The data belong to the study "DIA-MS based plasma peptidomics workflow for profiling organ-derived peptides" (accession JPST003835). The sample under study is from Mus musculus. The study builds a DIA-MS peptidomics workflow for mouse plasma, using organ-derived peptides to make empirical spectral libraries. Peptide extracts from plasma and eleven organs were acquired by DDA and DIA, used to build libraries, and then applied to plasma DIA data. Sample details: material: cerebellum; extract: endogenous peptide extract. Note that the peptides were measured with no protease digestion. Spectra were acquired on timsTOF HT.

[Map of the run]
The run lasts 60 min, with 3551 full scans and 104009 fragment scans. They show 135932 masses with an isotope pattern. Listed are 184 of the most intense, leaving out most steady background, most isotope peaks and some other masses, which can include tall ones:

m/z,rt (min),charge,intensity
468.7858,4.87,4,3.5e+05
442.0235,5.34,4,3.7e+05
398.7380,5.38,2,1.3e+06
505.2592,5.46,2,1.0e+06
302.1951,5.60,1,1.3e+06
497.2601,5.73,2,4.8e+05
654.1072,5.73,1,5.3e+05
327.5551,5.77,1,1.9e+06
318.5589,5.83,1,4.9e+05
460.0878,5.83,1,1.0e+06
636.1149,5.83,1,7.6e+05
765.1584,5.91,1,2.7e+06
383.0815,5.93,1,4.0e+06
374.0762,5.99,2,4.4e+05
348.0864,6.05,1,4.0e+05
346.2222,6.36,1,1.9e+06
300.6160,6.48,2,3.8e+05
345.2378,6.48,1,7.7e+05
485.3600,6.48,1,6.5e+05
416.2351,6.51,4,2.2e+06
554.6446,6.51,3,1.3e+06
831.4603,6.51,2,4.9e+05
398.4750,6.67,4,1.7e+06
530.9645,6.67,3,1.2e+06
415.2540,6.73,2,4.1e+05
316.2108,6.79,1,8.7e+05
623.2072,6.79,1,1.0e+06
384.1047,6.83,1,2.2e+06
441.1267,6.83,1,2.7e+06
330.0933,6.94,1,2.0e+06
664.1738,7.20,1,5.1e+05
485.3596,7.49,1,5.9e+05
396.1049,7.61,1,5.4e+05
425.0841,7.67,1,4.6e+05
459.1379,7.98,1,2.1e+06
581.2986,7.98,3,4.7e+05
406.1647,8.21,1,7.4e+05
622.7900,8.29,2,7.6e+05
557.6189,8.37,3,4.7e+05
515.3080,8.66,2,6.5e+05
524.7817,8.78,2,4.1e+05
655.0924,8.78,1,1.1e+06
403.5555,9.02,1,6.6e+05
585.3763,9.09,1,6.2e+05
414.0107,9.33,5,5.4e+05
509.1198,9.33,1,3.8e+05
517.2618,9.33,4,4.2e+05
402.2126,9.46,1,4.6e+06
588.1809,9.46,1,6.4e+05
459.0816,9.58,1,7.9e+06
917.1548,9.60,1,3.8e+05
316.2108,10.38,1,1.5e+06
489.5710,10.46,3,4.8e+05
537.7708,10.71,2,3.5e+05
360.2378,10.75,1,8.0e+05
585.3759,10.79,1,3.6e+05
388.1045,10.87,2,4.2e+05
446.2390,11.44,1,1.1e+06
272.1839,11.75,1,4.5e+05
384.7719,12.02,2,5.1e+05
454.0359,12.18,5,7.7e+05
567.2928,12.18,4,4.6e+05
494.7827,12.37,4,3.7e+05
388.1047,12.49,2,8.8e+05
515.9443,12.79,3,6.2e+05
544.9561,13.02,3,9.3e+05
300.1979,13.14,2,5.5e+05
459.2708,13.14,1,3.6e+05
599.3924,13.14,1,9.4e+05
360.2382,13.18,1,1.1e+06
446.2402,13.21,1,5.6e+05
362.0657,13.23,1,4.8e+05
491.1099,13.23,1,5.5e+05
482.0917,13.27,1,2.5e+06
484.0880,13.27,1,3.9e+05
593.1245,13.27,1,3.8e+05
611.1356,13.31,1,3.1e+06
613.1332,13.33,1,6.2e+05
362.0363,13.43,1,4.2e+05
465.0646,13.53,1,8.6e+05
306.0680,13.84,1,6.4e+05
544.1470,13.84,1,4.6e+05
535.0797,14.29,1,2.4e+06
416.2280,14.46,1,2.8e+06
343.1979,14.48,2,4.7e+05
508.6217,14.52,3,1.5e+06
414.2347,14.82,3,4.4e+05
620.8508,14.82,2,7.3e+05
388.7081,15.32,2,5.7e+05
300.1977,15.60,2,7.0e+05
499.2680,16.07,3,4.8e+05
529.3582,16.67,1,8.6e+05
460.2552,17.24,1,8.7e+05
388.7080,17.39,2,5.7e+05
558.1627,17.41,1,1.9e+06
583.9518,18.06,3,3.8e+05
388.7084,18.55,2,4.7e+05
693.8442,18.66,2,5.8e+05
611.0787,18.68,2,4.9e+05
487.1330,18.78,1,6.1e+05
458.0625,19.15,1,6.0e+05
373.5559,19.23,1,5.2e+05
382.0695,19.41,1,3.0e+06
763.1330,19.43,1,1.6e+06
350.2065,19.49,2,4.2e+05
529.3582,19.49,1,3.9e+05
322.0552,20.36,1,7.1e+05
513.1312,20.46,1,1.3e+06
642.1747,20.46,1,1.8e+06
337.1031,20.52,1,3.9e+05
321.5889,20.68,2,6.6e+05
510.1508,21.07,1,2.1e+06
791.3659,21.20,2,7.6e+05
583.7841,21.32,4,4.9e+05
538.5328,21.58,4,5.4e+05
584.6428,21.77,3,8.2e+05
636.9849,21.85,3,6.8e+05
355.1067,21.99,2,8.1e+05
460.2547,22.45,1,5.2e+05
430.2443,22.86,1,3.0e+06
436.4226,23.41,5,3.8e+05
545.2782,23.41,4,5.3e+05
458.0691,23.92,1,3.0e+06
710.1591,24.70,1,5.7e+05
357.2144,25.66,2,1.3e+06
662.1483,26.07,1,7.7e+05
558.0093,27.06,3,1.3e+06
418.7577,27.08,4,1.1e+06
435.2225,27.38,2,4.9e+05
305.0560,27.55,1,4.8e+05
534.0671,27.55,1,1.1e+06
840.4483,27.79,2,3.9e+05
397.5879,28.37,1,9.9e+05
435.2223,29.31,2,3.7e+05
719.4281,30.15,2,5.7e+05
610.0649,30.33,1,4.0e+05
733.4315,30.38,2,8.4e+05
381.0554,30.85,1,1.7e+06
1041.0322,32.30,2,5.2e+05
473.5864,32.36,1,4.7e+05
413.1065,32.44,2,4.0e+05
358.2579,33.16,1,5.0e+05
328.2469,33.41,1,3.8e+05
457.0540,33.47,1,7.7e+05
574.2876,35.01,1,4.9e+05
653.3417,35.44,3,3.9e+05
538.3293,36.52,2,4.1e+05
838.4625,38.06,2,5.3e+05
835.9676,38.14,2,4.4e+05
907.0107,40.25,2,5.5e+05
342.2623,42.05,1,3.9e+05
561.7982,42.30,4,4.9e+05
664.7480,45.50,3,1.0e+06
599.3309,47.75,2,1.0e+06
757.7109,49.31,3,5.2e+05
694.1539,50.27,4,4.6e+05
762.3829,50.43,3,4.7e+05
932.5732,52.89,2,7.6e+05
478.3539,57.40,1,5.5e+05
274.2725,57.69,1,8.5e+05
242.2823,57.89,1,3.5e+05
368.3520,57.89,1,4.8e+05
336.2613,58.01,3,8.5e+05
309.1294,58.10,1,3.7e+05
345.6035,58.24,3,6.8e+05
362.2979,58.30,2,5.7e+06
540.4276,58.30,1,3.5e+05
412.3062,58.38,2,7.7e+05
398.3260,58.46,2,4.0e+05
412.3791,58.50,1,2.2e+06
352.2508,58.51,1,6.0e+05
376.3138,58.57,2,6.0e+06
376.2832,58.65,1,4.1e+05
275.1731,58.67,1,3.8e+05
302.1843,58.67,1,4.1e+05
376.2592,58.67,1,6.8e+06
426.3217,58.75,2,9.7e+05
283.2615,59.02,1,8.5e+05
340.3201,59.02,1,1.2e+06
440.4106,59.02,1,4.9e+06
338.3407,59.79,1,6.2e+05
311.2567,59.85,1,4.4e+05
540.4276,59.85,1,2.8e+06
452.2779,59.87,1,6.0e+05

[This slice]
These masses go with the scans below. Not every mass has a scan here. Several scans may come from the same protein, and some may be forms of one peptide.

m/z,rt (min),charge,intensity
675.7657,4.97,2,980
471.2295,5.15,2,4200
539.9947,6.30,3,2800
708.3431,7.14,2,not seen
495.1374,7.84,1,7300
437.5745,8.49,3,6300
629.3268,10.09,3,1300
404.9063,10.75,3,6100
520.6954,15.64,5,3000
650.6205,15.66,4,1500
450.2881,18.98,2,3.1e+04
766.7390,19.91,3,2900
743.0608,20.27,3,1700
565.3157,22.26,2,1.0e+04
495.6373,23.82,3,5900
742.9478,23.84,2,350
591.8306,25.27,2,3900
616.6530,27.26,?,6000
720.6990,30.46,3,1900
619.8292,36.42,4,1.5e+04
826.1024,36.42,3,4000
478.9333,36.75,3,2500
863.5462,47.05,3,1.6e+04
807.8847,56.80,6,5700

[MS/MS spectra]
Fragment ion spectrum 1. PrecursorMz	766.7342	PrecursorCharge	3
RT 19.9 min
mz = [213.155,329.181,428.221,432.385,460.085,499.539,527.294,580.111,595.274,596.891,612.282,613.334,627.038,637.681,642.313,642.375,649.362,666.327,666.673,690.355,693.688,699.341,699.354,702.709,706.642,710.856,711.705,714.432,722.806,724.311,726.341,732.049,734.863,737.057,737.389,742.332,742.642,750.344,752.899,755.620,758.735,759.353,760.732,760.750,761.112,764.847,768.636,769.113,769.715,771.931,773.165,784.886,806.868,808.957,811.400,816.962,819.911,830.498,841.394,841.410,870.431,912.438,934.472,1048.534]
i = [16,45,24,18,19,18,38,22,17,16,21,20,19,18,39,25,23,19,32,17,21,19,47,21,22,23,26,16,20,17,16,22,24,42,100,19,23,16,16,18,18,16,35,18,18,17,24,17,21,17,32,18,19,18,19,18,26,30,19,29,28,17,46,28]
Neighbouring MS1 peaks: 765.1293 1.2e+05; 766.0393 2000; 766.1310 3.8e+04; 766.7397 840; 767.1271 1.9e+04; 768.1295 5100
Labelled peaks:
- y8, 830.498
- b7, 742.332
- b8, 841.410
- b9, 912.438
- b12++, 642.313
- b13++, 699.341
- b14++, 734.863
- b16++, 819.911
- b17++, 870.431
- b18++, 934.472
- b20++, 1048.534
- y6-H2O, 642.375
- b14-NH3++, 726.341
- b16-NH3++, 811.400
- prec-H2O+++, 760.732
- internal AEK, 329.181
Sequence: [Acetyl]-ADAEKNAVAEKNNAVATKEVLA
Estimated confidence: strong
Other candidates: none

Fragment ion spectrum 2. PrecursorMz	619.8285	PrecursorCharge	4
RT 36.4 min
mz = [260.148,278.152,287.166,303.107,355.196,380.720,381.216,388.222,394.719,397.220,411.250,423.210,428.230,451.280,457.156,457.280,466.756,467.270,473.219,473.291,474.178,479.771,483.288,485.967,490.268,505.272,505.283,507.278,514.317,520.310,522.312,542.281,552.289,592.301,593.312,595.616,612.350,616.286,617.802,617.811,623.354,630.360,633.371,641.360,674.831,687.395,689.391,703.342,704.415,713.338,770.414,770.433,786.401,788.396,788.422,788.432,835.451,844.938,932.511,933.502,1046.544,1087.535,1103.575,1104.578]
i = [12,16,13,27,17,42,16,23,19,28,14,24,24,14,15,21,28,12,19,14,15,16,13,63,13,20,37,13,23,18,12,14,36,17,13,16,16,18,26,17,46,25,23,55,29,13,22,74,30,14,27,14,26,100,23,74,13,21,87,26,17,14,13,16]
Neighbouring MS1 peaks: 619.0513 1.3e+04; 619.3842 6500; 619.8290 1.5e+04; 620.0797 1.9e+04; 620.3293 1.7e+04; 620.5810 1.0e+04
Labelled peaks:
- y2, 278.152
- y4, 505.283
- y5, 633.371
- y6, 704.415
- y7, 835.451
- y8, 932.511
- y8++, 466.756
- y9, 1046.544
- y10, 1103.575
- y10++, 552.289
- y11++, 617.811
- y12++, 674.831
- y13++, 703.342
- y15++, 788.396
- y16++, 844.938
- b4, 388.222
- b7, 641.360
- b8, 788.432
- b8++, 394.719
- b10++, 479.771
- y6-NH3, 687.395
- b7-H2O, 623.354
- b8-H2O, 770.414
- internal TPVG, 355.196
- internal PMAK, 428.230
- internal PMAKN, 542.281
- y10 M+1, 1104.578
Sequence: ASKTPVGFIGLGNMGNPMAKNLMK
Estimated confidence: very strong
Other candidates: none

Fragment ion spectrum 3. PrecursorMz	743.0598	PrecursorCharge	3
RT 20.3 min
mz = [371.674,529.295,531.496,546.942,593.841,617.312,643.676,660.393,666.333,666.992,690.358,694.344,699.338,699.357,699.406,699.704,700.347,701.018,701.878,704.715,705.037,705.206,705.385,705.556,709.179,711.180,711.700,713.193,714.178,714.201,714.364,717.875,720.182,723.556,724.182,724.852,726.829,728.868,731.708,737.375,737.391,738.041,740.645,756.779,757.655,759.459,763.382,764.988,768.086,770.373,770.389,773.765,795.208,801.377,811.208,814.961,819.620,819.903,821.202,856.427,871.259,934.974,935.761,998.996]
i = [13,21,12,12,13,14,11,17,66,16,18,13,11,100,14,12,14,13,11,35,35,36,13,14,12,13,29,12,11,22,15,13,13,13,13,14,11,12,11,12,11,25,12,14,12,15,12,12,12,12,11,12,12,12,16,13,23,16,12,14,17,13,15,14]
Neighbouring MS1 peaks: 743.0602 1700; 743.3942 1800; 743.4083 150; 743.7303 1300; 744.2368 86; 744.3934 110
Relative to scan 1, the neutral mass is about 71.02 Da lighter. The peaks in common include that scan's b13++ and b16++. Shifted by that mass: that scan's y8 to 759.459 (y7 here).
Labelled peaks:
- y6, 660.393
- y7, 759.459
- y11++, 593.841
- b7++, 371.674
- b13++, 699.338
- b16++, 819.903
- b19++, 998.996
- prec-NH3+++, 737.375
Sequence: [Acetyl]-ADAEKNAVAEKNNAVATKEVL
Estimated confidence: strong
Other candidates: none

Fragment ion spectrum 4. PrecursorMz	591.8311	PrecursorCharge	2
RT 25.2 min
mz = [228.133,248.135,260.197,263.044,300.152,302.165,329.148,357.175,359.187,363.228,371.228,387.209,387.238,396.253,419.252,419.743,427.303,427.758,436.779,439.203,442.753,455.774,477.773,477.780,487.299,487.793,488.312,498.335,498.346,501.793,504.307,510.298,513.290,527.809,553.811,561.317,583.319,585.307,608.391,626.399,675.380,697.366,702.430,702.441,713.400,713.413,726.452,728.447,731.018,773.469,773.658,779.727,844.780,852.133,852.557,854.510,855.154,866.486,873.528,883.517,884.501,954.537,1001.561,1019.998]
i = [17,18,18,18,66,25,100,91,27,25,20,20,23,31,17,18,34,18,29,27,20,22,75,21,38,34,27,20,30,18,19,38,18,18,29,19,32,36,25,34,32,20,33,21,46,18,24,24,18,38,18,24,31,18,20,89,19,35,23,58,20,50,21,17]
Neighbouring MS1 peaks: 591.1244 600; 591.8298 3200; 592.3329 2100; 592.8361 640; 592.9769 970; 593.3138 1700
Labelled peaks:
- y2, 329.148
- y4, 585.307
- y5, 713.400
- y7, 883.517
- y8, 954.537
- y8++, 477.773
- b3, 300.152
- b4, 357.175
- b7, 726.452
- b8, 854.510
- b8++, 427.758
- b9, 1001.561
- y7-NH3, 866.486
- b8-NH3++, 419.252
- prec-NH3++, 583.319
- internal VAG, 228.133
- internal GLKK, 427.303
Sequence: [Acetyl]-SVAGLKKQFY
Estimated confidence: very strong
Other candidates: none

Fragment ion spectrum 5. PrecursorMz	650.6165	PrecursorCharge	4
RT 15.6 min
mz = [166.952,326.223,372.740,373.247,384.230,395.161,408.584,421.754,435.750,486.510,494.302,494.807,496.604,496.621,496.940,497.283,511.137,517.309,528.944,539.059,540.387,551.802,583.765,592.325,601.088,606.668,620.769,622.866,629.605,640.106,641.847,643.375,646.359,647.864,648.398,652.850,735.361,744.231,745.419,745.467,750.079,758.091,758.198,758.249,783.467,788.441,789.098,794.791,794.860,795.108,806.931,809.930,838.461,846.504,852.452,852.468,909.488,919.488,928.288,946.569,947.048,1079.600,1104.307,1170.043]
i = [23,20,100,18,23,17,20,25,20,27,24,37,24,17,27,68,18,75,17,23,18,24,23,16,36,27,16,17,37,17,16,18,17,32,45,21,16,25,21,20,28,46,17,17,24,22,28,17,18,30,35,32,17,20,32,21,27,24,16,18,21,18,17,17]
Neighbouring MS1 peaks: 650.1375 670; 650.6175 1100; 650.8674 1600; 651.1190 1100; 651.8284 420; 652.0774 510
Labelled peaks:
- y5, 517.309
- y7++, 372.740
- y9++, 494.302
- y16++, 852.452
- b7, 783.467
- b15++, 806.931
- b17-H2O++, 919.488
- prec-NH3++++, 646.359
Sequence: SLQNKLVISEGKAEDKDVKGRALT
Estimated confidence: strong
Other candidates: none

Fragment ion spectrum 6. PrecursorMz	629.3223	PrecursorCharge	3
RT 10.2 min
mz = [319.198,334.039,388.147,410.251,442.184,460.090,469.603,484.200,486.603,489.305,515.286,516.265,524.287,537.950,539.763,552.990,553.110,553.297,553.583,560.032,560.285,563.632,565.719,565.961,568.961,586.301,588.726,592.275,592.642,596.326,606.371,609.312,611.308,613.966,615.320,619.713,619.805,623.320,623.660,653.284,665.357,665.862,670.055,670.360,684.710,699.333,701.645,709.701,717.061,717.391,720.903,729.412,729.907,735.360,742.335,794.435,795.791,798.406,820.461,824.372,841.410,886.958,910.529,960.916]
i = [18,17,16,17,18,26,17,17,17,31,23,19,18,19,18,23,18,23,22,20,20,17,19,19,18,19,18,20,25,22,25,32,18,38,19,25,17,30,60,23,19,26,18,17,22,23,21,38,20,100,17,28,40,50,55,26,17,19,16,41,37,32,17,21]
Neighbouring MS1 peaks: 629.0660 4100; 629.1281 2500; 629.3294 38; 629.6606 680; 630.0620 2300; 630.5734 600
Against scan 1, this peptide measures about 412.24 Da lighter. Recurring here: that scan's b7, b8 and b13++.
Labelled peaks:
- y3, 319.198
- y5, 489.305
- y7, 717.391
- y13++, 665.357
- y14++, 729.412
- y16+++, 553.297
- y17++, 886.958
- b7, 742.335
- b8, 841.410
- b13++, 699.333
- y14-NH3++, 720.903
- b6-H2O, 653.284
- b8-NH3, 824.372
- prec-H2O+++, 623.320
- prec-NH3+++, 623.660
- y13++ M+1, 665.862
- y14++ M+1, 729.907
Sequence: [Acetyl]-ADAEKNAVAEKNNAVATK
Estimated confidence: strong
Other candidates: none

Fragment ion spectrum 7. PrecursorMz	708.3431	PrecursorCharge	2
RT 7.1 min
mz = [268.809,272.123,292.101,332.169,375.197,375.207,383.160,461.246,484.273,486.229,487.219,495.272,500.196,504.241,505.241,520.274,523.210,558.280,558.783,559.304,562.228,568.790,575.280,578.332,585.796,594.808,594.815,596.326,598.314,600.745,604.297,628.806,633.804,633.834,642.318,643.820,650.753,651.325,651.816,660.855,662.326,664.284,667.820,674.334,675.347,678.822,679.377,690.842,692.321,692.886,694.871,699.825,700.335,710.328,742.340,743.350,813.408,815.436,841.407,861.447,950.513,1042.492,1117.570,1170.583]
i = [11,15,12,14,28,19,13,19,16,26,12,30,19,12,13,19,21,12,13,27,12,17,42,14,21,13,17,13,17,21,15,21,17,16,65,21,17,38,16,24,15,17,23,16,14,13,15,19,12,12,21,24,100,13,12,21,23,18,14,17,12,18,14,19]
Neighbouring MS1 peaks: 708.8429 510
Relative to scan 6, this peptide measures about 470.27 Da lighter. Recurring here: scan 6's b7 and b8. Moved by the same mass, divided by the ion's charge: scan 6's y17++ to 651.816 (y12++ here).
Labelled peaks:
- y3, 375.197
- y4, 504.241
- y5, 575.280
- y6, 674.334
- y10++, 558.783
- y12++, 651.816
- b7, 742.340
- b8, 841.407
- b12++, 642.318
- y4-H2O, 486.229
- y4-NH3, 487.219
- y11-NH3, 1170.583
- y11-NH3++, 585.796
- b12-NH3++, 633.804
- a3, 272.123
- a8, 813.408
- prec-NH3++, 699.825
Sequence: [Acetyl]-ADAEKNAVAEKNN
Estimated confidence: very strong
Other candidates: none

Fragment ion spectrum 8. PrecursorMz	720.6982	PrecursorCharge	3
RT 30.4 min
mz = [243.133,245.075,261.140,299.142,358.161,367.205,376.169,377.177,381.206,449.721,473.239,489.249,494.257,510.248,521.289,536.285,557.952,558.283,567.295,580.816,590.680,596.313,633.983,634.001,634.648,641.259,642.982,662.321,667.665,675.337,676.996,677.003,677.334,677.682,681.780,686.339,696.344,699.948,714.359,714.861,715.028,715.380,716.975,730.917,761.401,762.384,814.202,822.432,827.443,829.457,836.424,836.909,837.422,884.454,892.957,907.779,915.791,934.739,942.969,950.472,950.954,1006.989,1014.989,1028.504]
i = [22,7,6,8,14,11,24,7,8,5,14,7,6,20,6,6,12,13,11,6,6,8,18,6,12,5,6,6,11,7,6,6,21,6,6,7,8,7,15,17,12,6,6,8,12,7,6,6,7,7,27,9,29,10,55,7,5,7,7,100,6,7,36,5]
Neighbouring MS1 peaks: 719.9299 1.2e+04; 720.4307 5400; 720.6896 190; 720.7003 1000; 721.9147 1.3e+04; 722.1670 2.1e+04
Labelled peaks:
- y2, 261.140
- y3, 376.169
- y4, 489.249
- y9, 1028.504
- y16++, 836.909
- b8, 761.401
- b8++, 381.206
- b11++, 510.248
- b15++, 714.359
- b17++, 836.424
- b18++, 892.957
- b19++, 950.472
- b20++, 1014.989
- y2-H2O, 243.133
- y3-H2O, 358.161
- y6-H2O, 715.380
- y15-H2O++, 762.384
- b12-NH3++, 558.283
- b18-NH3++, 884.454
- prec-NH3+++, 715.028
- internal DE, 245.075
- internal PFLD, 473.239
- b15++ M+1, 714.861
Sequence: SGKKSMAASGNLGHTPFLDEL
Estimated confidence: strong
Other candidates: none

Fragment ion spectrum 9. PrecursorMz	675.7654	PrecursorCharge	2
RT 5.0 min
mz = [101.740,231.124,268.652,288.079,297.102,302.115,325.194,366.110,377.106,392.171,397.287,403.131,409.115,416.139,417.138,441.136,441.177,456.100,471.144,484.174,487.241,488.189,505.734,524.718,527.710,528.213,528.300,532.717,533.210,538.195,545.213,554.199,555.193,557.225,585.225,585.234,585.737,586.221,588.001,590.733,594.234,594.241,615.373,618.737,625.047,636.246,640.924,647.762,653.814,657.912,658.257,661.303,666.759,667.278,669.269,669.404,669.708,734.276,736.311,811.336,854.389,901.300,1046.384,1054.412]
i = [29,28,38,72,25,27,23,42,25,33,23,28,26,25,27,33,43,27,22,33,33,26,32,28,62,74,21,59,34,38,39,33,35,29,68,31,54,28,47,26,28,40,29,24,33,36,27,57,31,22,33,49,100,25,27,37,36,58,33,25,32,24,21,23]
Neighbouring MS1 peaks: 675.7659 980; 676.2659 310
Labelled peaks:
- y7, 734.276
- y10++, 532.717
- y12++, 618.737
- b9, 811.336
- b12, 1054.412
- b12++, 527.710
- b13++, 585.225
- b6-H2O, 471.144
- b8-H2O, 736.311
- prec-H2O++, 666.759
- internal GDD, 288.079
- b12++ M+1, 528.213
Sequence: GGGDDSKHGAGDDY
Estimated confidence: strong
Other candidates: none

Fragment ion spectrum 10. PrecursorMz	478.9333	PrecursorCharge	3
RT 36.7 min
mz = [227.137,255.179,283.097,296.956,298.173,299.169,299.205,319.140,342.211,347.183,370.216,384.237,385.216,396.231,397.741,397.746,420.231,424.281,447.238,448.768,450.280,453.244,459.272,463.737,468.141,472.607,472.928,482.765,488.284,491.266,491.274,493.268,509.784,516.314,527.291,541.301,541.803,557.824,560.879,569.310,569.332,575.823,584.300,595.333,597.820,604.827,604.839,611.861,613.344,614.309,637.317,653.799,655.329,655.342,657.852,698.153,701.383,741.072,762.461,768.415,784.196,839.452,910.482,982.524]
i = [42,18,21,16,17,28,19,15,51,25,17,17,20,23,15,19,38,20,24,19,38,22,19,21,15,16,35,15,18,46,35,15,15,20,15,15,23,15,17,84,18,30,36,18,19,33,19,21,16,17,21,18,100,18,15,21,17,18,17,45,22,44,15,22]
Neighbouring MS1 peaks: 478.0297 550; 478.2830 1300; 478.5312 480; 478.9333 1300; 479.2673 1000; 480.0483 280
Labelled peaks: -
Sequence: none found

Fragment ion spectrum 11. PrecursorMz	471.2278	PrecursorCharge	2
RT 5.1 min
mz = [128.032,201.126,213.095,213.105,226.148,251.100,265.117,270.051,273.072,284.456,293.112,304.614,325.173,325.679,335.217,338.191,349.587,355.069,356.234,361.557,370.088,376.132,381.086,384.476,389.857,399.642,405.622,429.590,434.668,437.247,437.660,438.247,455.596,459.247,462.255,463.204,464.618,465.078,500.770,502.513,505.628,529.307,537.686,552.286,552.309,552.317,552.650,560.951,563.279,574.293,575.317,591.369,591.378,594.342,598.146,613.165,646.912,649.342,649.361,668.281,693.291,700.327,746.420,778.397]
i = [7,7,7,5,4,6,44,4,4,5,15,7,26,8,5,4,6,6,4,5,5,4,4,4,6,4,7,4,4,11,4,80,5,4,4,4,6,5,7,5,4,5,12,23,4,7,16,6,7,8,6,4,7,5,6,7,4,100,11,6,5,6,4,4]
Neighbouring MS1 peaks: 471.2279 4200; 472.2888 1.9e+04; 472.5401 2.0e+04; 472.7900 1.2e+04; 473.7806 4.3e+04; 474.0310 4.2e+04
Labelled peaks:
- y2, 213.095
- y4, 438.247
- y5, 552.286
- y6, 649.342
- y6++, 325.173
- y7, 778.397
- b2, 293.112
- a2, 265.117
- internal PNPK, 437.247
Sequence: YEPNPKHG
Estimated confidence: very strong
Other candidates: none

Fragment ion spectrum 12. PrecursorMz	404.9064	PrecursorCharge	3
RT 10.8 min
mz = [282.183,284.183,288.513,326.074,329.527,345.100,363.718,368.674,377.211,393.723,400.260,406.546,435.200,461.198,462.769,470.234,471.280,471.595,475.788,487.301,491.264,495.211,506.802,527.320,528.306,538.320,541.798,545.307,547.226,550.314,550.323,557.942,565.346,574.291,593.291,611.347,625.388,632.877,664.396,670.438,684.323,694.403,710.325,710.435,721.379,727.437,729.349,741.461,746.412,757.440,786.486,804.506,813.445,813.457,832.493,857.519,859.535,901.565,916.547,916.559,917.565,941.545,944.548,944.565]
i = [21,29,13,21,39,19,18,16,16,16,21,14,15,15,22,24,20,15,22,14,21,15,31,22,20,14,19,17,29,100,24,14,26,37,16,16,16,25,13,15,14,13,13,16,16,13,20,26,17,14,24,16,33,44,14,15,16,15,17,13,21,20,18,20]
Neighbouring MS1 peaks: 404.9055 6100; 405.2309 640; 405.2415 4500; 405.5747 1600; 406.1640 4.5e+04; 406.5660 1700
Labelled peaks:
- y6++, 363.718
- y7, 813.457
- y8, 941.545
- y8++, 471.280
- y9++, 506.802
- y10++, 550.314
- b4, 400.260
- b9, 944.548
- y8-NH3++, 462.769
- y10-NH3++, 541.798
- a9, 916.559
Sequence: LSAKSIRSTLH
Estimated confidence: very strong
Other candidates: none

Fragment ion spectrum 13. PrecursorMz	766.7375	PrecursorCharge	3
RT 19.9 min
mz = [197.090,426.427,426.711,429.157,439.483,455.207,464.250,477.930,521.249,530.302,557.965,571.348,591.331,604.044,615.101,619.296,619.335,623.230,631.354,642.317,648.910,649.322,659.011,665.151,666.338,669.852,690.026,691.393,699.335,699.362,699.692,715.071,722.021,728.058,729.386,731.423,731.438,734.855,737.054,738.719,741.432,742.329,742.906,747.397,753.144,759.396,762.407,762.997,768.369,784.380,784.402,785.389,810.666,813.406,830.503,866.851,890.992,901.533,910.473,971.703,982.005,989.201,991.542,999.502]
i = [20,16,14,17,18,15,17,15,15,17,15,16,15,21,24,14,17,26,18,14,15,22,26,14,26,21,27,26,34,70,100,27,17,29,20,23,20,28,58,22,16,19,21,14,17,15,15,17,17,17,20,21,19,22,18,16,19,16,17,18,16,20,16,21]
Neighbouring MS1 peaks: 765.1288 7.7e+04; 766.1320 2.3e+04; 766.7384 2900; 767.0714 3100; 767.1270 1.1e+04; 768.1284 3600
The same precursor as scan 1 and at about the same time. Recurring here: that scan's b7, b12++, b13++, b14++ and y8.
Labelled peaks:
- y7, 731.423
- y8, 830.503
- y9, 901.533
- b4, 429.157
- b7, 742.329
- b10++, 521.249
- b12++, 642.317
- b13++, 699.335
- b14++, 734.855
- b15++, 784.380
- y19-NH3++, 991.542
Sequence: [Acetyl]-ADAEKNAVAEKNNAVATKEVLA
Estimated confidence: strong
Other candidates: none

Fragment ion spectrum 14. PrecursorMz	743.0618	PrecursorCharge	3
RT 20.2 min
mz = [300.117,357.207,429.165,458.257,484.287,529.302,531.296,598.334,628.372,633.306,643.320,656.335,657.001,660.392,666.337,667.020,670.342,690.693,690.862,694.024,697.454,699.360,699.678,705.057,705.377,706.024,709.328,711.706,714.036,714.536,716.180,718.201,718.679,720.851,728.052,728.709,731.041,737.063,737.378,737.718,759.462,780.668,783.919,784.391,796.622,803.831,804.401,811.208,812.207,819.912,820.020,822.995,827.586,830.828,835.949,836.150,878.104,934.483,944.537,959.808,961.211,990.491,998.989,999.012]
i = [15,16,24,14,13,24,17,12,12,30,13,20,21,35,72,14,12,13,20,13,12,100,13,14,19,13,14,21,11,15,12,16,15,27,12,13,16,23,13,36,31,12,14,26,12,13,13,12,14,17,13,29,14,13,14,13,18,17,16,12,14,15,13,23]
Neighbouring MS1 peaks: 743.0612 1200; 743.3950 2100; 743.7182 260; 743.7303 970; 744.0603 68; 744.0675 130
Same precursor as scan 3 and at about the same time. Shared peaks include scan 3's b16++, b19++, y6 and y7.
Labelled peaks:
- y6, 660.392
- y7, 759.462
- y9, 944.537
- y16++, 835.949
- y20+++, 705.377
- b3, 300.117
- b4, 429.165
- b15++, 784.391
- b16++, 819.912
- b18++, 934.483
- b19++, 998.989
- b12-H2O++, 633.306
- b19-NH3++, 990.491
- prec-H2O+++, 737.063
- prec-NH3+++, 737.378
Sequence: [Acetyl]-ADAEKNAVAEKNNAVATKEVL
Estimated confidence: strong
Other candidates: none

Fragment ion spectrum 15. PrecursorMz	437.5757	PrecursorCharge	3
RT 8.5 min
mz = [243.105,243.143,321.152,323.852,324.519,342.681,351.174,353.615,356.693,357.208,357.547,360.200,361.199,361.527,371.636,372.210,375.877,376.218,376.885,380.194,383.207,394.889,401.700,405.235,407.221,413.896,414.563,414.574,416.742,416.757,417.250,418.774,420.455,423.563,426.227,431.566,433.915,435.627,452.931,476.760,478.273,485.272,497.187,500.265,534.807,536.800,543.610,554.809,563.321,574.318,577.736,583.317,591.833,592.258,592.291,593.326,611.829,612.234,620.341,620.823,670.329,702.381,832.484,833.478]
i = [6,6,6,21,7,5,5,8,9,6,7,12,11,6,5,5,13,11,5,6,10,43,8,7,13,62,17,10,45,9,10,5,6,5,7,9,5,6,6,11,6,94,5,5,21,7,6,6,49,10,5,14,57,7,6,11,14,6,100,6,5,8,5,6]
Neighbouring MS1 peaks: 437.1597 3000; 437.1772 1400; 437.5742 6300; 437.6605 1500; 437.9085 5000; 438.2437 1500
Labelled peaks:
- y5++, 360.200
- y6, 832.484
- y6++, 416.742
- y7++, 485.272
- y8++, 534.807
- y9++, 563.321
- y10++, 591.833
- y10+++, 394.889
- y11++, 620.341
- y11+++, 413.896
- b4, 243.105
- y2-NH3, 321.152
- y7-NH3++, 476.760
- y9-NH3++, 554.809
- y10-NH3++, 583.317
- y11-NH3++, 611.829
- b7-H2O, 574.318
- b8-H2O, 702.381
- b10-H2O++, 478.273
- prec-H2O+++, 431.566
Sequence: AGGGVHIQPRYR
Estimated confidence: very strong
Other candidates: none

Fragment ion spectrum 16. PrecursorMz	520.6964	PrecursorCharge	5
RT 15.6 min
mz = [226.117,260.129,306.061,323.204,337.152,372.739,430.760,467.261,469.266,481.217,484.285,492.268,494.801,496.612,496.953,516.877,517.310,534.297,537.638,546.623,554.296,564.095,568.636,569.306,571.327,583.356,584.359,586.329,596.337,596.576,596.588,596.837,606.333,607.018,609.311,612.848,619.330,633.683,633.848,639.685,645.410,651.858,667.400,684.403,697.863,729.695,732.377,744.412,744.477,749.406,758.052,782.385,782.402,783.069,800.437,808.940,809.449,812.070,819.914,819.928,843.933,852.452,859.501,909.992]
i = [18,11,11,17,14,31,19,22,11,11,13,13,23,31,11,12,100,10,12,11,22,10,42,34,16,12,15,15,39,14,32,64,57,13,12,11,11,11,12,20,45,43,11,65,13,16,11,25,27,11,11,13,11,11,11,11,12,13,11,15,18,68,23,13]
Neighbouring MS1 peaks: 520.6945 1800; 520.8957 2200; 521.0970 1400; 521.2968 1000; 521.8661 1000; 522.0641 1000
The same neutral mass as scan 5, in a different charge state and at about the same time. Recurring here: scan 5's y5, y7++ and y16++.
Labelled peaks:
- y5, 517.310
- y6, 645.410
- y6++, 323.204
- y7, 744.477
- y7++, 372.739
- y8, 859.501
- y12++, 651.858
- y14++, 744.412
- y14+++, 496.612
- y15++, 808.940
- y16++, 852.452
- y16+++, 568.636
- y17+++, 606.333
- y22+++, 800.437
- b5, 571.327
- b6, 684.403
- b14++, 749.406
- b17+++, 619.330
- y16-NH3++, 843.933
- b5-NH3, 554.296
- internal LQNK, 484.285
- y15++ M+1, 809.449
Sequence: SLQNKLVISEGKAEDKDVKGRALT
Estimated confidence: very strong
Other candidates: none

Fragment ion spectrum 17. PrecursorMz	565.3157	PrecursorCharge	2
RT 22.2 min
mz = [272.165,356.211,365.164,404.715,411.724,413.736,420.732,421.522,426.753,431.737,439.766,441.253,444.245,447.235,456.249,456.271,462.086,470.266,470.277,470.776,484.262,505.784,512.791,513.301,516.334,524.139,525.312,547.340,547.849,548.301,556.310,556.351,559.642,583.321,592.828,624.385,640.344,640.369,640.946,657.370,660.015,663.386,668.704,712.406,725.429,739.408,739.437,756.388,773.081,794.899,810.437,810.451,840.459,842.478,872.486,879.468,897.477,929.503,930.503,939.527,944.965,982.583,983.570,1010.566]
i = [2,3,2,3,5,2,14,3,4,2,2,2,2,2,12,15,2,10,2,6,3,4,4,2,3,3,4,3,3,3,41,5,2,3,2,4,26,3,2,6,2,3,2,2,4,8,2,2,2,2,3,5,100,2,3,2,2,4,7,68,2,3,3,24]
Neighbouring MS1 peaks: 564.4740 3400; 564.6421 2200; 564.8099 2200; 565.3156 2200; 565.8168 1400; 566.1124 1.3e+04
Labelled peaks:
- y8, 872.486
- y9, 929.503
- b6, 624.385
- b7, 725.429
- b8, 840.459
- b8++, 420.732
- b9, 939.527
- b9++, 470.266
- b10, 1010.566
- b10++, 505.784
- y3-H2O, 272.165
- y9-H2O++, 456.249
- y10-H2O++, 512.791
- b8-H2O++, 411.724
- prec-H2O++, 556.310
- internal PRITD, 583.321
Sequence: SLGPRITDVAT
Estimated confidence: very strong
Other candidates: none

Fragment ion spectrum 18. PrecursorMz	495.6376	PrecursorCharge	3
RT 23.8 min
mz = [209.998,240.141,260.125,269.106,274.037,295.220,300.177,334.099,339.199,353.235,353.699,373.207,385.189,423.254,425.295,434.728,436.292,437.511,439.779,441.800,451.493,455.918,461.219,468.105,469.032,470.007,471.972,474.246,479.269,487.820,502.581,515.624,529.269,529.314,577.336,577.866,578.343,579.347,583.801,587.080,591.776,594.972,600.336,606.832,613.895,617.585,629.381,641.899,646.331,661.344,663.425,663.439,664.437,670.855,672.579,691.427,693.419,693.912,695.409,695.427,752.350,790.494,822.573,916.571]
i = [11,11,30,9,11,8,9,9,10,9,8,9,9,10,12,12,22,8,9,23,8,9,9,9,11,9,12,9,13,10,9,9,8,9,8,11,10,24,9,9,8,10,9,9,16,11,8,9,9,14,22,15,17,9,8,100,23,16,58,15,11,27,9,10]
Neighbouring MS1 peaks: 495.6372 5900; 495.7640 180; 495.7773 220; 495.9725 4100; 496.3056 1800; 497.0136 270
Labelled peaks:
- y3, 260.125
- y4, 373.207
- y7, 695.409
- y13++, 693.419
- b3, 353.235
- b5, 578.343
- b6, 691.427
- b7, 790.494
- y7-H2O++, 339.199
- internal PKPI, 436.292
- internal PQLVPK, 663.425
Sequence: VPRPQLVPKPIPGS
Estimated confidence: very strong
Other candidates: none

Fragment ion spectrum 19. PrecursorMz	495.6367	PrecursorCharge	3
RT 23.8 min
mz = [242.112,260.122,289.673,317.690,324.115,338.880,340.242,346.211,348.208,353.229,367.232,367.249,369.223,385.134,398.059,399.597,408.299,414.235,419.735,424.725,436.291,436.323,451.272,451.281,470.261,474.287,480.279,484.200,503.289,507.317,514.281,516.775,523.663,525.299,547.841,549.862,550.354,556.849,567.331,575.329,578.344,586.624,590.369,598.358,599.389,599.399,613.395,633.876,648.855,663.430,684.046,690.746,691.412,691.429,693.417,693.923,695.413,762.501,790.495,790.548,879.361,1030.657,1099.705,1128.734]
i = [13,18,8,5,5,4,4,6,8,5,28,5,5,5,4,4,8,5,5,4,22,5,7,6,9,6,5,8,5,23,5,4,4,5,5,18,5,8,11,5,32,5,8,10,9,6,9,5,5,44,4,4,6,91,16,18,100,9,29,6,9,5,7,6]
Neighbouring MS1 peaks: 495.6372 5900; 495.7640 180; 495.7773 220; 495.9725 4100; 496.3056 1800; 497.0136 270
The same precursor as scan 18 and at about the same time. Recurring here: that scan's b3, b5, b6, b7, y3, y7 and y13++.
Labelled peaks:
- y3, 260.122
- y5, 470.261
- y6, 598.358
- y7, 695.413
- y7++, 348.208
- y13++, 693.417
- b3, 353.229
- b5, 578.344
- b5++, 289.673
- b6, 691.429
- b6++, 346.211
- b7, 790.495
- b10++, 556.849
- b11++, 613.395
- y3-H2O, 242.112
- b10-H2O++, 547.841
- a6, 663.430
- a7, 762.501
- internal PKPI, 436.291
- internal PKPIPG, 590.369
- y13++ M+1, 693.923
Sequence: VPRPQLVPKPIPGS
Estimated confidence: very strong
Other candidates: none

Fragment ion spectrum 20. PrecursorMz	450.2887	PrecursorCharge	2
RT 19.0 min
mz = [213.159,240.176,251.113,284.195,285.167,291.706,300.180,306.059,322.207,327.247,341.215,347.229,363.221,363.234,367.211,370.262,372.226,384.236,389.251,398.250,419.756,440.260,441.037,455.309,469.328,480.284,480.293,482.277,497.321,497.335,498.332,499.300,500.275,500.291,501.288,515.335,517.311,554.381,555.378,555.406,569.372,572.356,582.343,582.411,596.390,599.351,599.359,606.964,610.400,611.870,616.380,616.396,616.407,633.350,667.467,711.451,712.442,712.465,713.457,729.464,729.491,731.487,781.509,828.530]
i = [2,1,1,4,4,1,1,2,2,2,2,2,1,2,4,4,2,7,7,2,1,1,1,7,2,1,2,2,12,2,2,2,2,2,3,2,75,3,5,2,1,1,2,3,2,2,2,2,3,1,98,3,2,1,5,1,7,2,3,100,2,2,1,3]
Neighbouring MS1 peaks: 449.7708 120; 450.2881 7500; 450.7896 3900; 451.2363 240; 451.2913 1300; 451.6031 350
Labelled peaks: -
Sequence: unassigned

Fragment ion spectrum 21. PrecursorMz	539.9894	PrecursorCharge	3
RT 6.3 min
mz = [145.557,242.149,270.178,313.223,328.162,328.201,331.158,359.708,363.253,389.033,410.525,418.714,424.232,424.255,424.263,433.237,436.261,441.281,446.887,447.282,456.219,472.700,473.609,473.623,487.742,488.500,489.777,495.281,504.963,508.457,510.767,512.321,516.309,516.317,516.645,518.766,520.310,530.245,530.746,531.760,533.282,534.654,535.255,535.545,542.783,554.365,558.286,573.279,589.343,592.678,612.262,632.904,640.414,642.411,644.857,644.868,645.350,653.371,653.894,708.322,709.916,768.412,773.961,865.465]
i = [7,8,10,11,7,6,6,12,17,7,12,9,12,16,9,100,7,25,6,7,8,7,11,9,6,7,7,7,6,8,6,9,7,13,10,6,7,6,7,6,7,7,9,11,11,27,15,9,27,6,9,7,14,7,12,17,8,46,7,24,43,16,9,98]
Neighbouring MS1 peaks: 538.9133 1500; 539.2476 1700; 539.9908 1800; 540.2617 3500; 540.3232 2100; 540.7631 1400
Labelled peaks:
- y7, 768.412
- y8, 865.465
- y8++, 433.237
- y9++, 489.777
- y11++, 589.343
- y12++, 653.371
- y13++, 709.916
- y13+++, 473.609
- y14++, 773.961
- y14+++, 516.309
- b3, 313.223
- b4, 441.281
- b5, 512.321
- b6, 640.414
- y8-H2O++, 424.232
- y12-NH3++, 644.857
- b4-NH3, 424.255
- internal IQ, 242.149
- y14+++ M+1, 516.645
Sequence: AKIQAKIPGAKRHAE
Estimated confidence: very strong
Other candidates: none

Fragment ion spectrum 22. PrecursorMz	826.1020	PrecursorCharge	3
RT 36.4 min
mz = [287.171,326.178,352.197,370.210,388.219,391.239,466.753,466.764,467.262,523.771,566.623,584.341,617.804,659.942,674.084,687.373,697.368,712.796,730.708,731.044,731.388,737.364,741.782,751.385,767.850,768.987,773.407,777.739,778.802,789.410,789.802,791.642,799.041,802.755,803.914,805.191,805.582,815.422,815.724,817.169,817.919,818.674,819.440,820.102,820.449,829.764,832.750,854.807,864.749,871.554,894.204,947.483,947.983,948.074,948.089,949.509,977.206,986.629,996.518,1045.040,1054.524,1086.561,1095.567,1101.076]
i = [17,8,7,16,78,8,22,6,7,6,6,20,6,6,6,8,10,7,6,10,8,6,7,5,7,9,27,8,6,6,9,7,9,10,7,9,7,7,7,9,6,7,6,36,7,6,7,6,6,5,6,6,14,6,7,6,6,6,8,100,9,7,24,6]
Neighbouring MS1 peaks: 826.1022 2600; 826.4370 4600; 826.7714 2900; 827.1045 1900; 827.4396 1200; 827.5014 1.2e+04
The same neutral mass as scan 2, in a different charge state and at about the same time. Shared peaks include scan 2's b4, y8++ and y11++.
Labelled peaks:
- y3, 391.239
- y8++, 466.753
- y9++, 523.771
- y11++, 617.804
- y19++, 996.518
- y20++, 1045.040
- y21++, 1095.567
- y22+++, 773.407
- b3, 287.171
- b4, 388.219
- b6, 584.341
- b14++, 687.373
- b4-H2O, 370.210
- b5-H2O, 467.262
- prec-H2O+++, 820.102
Sequence: ASKTPVGFIGLGNMGNPMAKNLMK
Estimated confidence: strong
Other candidates: none

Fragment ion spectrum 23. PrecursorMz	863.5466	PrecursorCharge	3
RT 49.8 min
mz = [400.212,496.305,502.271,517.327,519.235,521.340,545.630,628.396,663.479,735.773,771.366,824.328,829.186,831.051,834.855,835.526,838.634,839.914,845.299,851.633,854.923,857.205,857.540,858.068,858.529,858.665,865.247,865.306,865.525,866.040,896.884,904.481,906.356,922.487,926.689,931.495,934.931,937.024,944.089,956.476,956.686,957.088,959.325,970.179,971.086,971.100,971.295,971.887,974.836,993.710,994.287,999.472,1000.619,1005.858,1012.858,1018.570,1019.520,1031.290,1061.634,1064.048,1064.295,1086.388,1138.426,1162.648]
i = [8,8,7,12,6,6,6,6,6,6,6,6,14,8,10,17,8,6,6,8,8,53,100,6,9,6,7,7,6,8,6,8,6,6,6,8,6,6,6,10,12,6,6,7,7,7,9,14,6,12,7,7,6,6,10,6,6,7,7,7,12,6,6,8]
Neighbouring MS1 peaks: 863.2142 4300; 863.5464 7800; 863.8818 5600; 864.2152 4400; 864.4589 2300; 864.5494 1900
Labelled peaks: -
Sequence: unassigned

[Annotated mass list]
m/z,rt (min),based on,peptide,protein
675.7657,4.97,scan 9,GGGDDSKHGAGDDY,Sparcl1
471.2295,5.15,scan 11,YEPNPKHG,Sparcl1
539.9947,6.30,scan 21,AKIQAKIPGAKRHAE,Rtn1
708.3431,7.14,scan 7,[Acetyl]-ADAEKNAVAEKNN,Zwint
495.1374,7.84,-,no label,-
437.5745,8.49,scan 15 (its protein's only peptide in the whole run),AGGGVHIQPRYR,Ndufb2 (rests on one peptide)
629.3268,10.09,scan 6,[Acetyl]-ADAEKNAVAEKNNAVATK,Zwint
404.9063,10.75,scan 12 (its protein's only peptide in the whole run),LSAKSIRSTLH,Aspa (rests on one peptide)
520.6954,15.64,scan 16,SLQNKLVISEGKAEDKDVKGRALT,Zwint
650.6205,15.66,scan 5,SLQNKLVISEGKAEDKDVKGRALT,Zwint
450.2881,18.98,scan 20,no label,-
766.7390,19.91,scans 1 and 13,[Acetyl]-ADAEKNAVAEKNNAVATKEVLA,Zwint
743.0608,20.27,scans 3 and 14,[Acetyl]-ADAEKNAVAEKNNAVATKEVL,Zwint
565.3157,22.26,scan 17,SLGPRITDVAT,Usp8
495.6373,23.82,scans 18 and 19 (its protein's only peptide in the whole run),VPRPQLVPKPIPGS,Tbcd (rests on one peptide)
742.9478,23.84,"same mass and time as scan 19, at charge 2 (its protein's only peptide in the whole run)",VPRPQLVPKPIPGS,Tbcd (rests on one peptide)
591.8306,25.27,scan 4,[Acetyl]-SVAGLKKQFY,Sh3gl1
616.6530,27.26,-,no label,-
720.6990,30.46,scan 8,SGKKSMAASGNLGHTPFLDEL,Uqcrc2
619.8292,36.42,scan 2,ASKTPVGFIGLGNMGNPMAKNLMK,Hibadh
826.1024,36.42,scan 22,ASKTPVGFIGLGNMGNPMAKNLMK,Hibadh
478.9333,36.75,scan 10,no label,-
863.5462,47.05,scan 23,no label,-
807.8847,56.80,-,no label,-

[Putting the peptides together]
- Scans 1, 3, 5, 6, 7, 13, 14 and 16: 5 peptides of Outer kinetochore KNL1 complex subunit ZWINT (Zwint, Q9CQU5). These scans cover residues 2-23 and 223-246 of its 252 residues.
- Scans 9 and 11: 2 peptides of SPARC-like protein 1 (Sparcl1, P70663). These scans cover residues 336-349 and 525-532 of its 650 residues.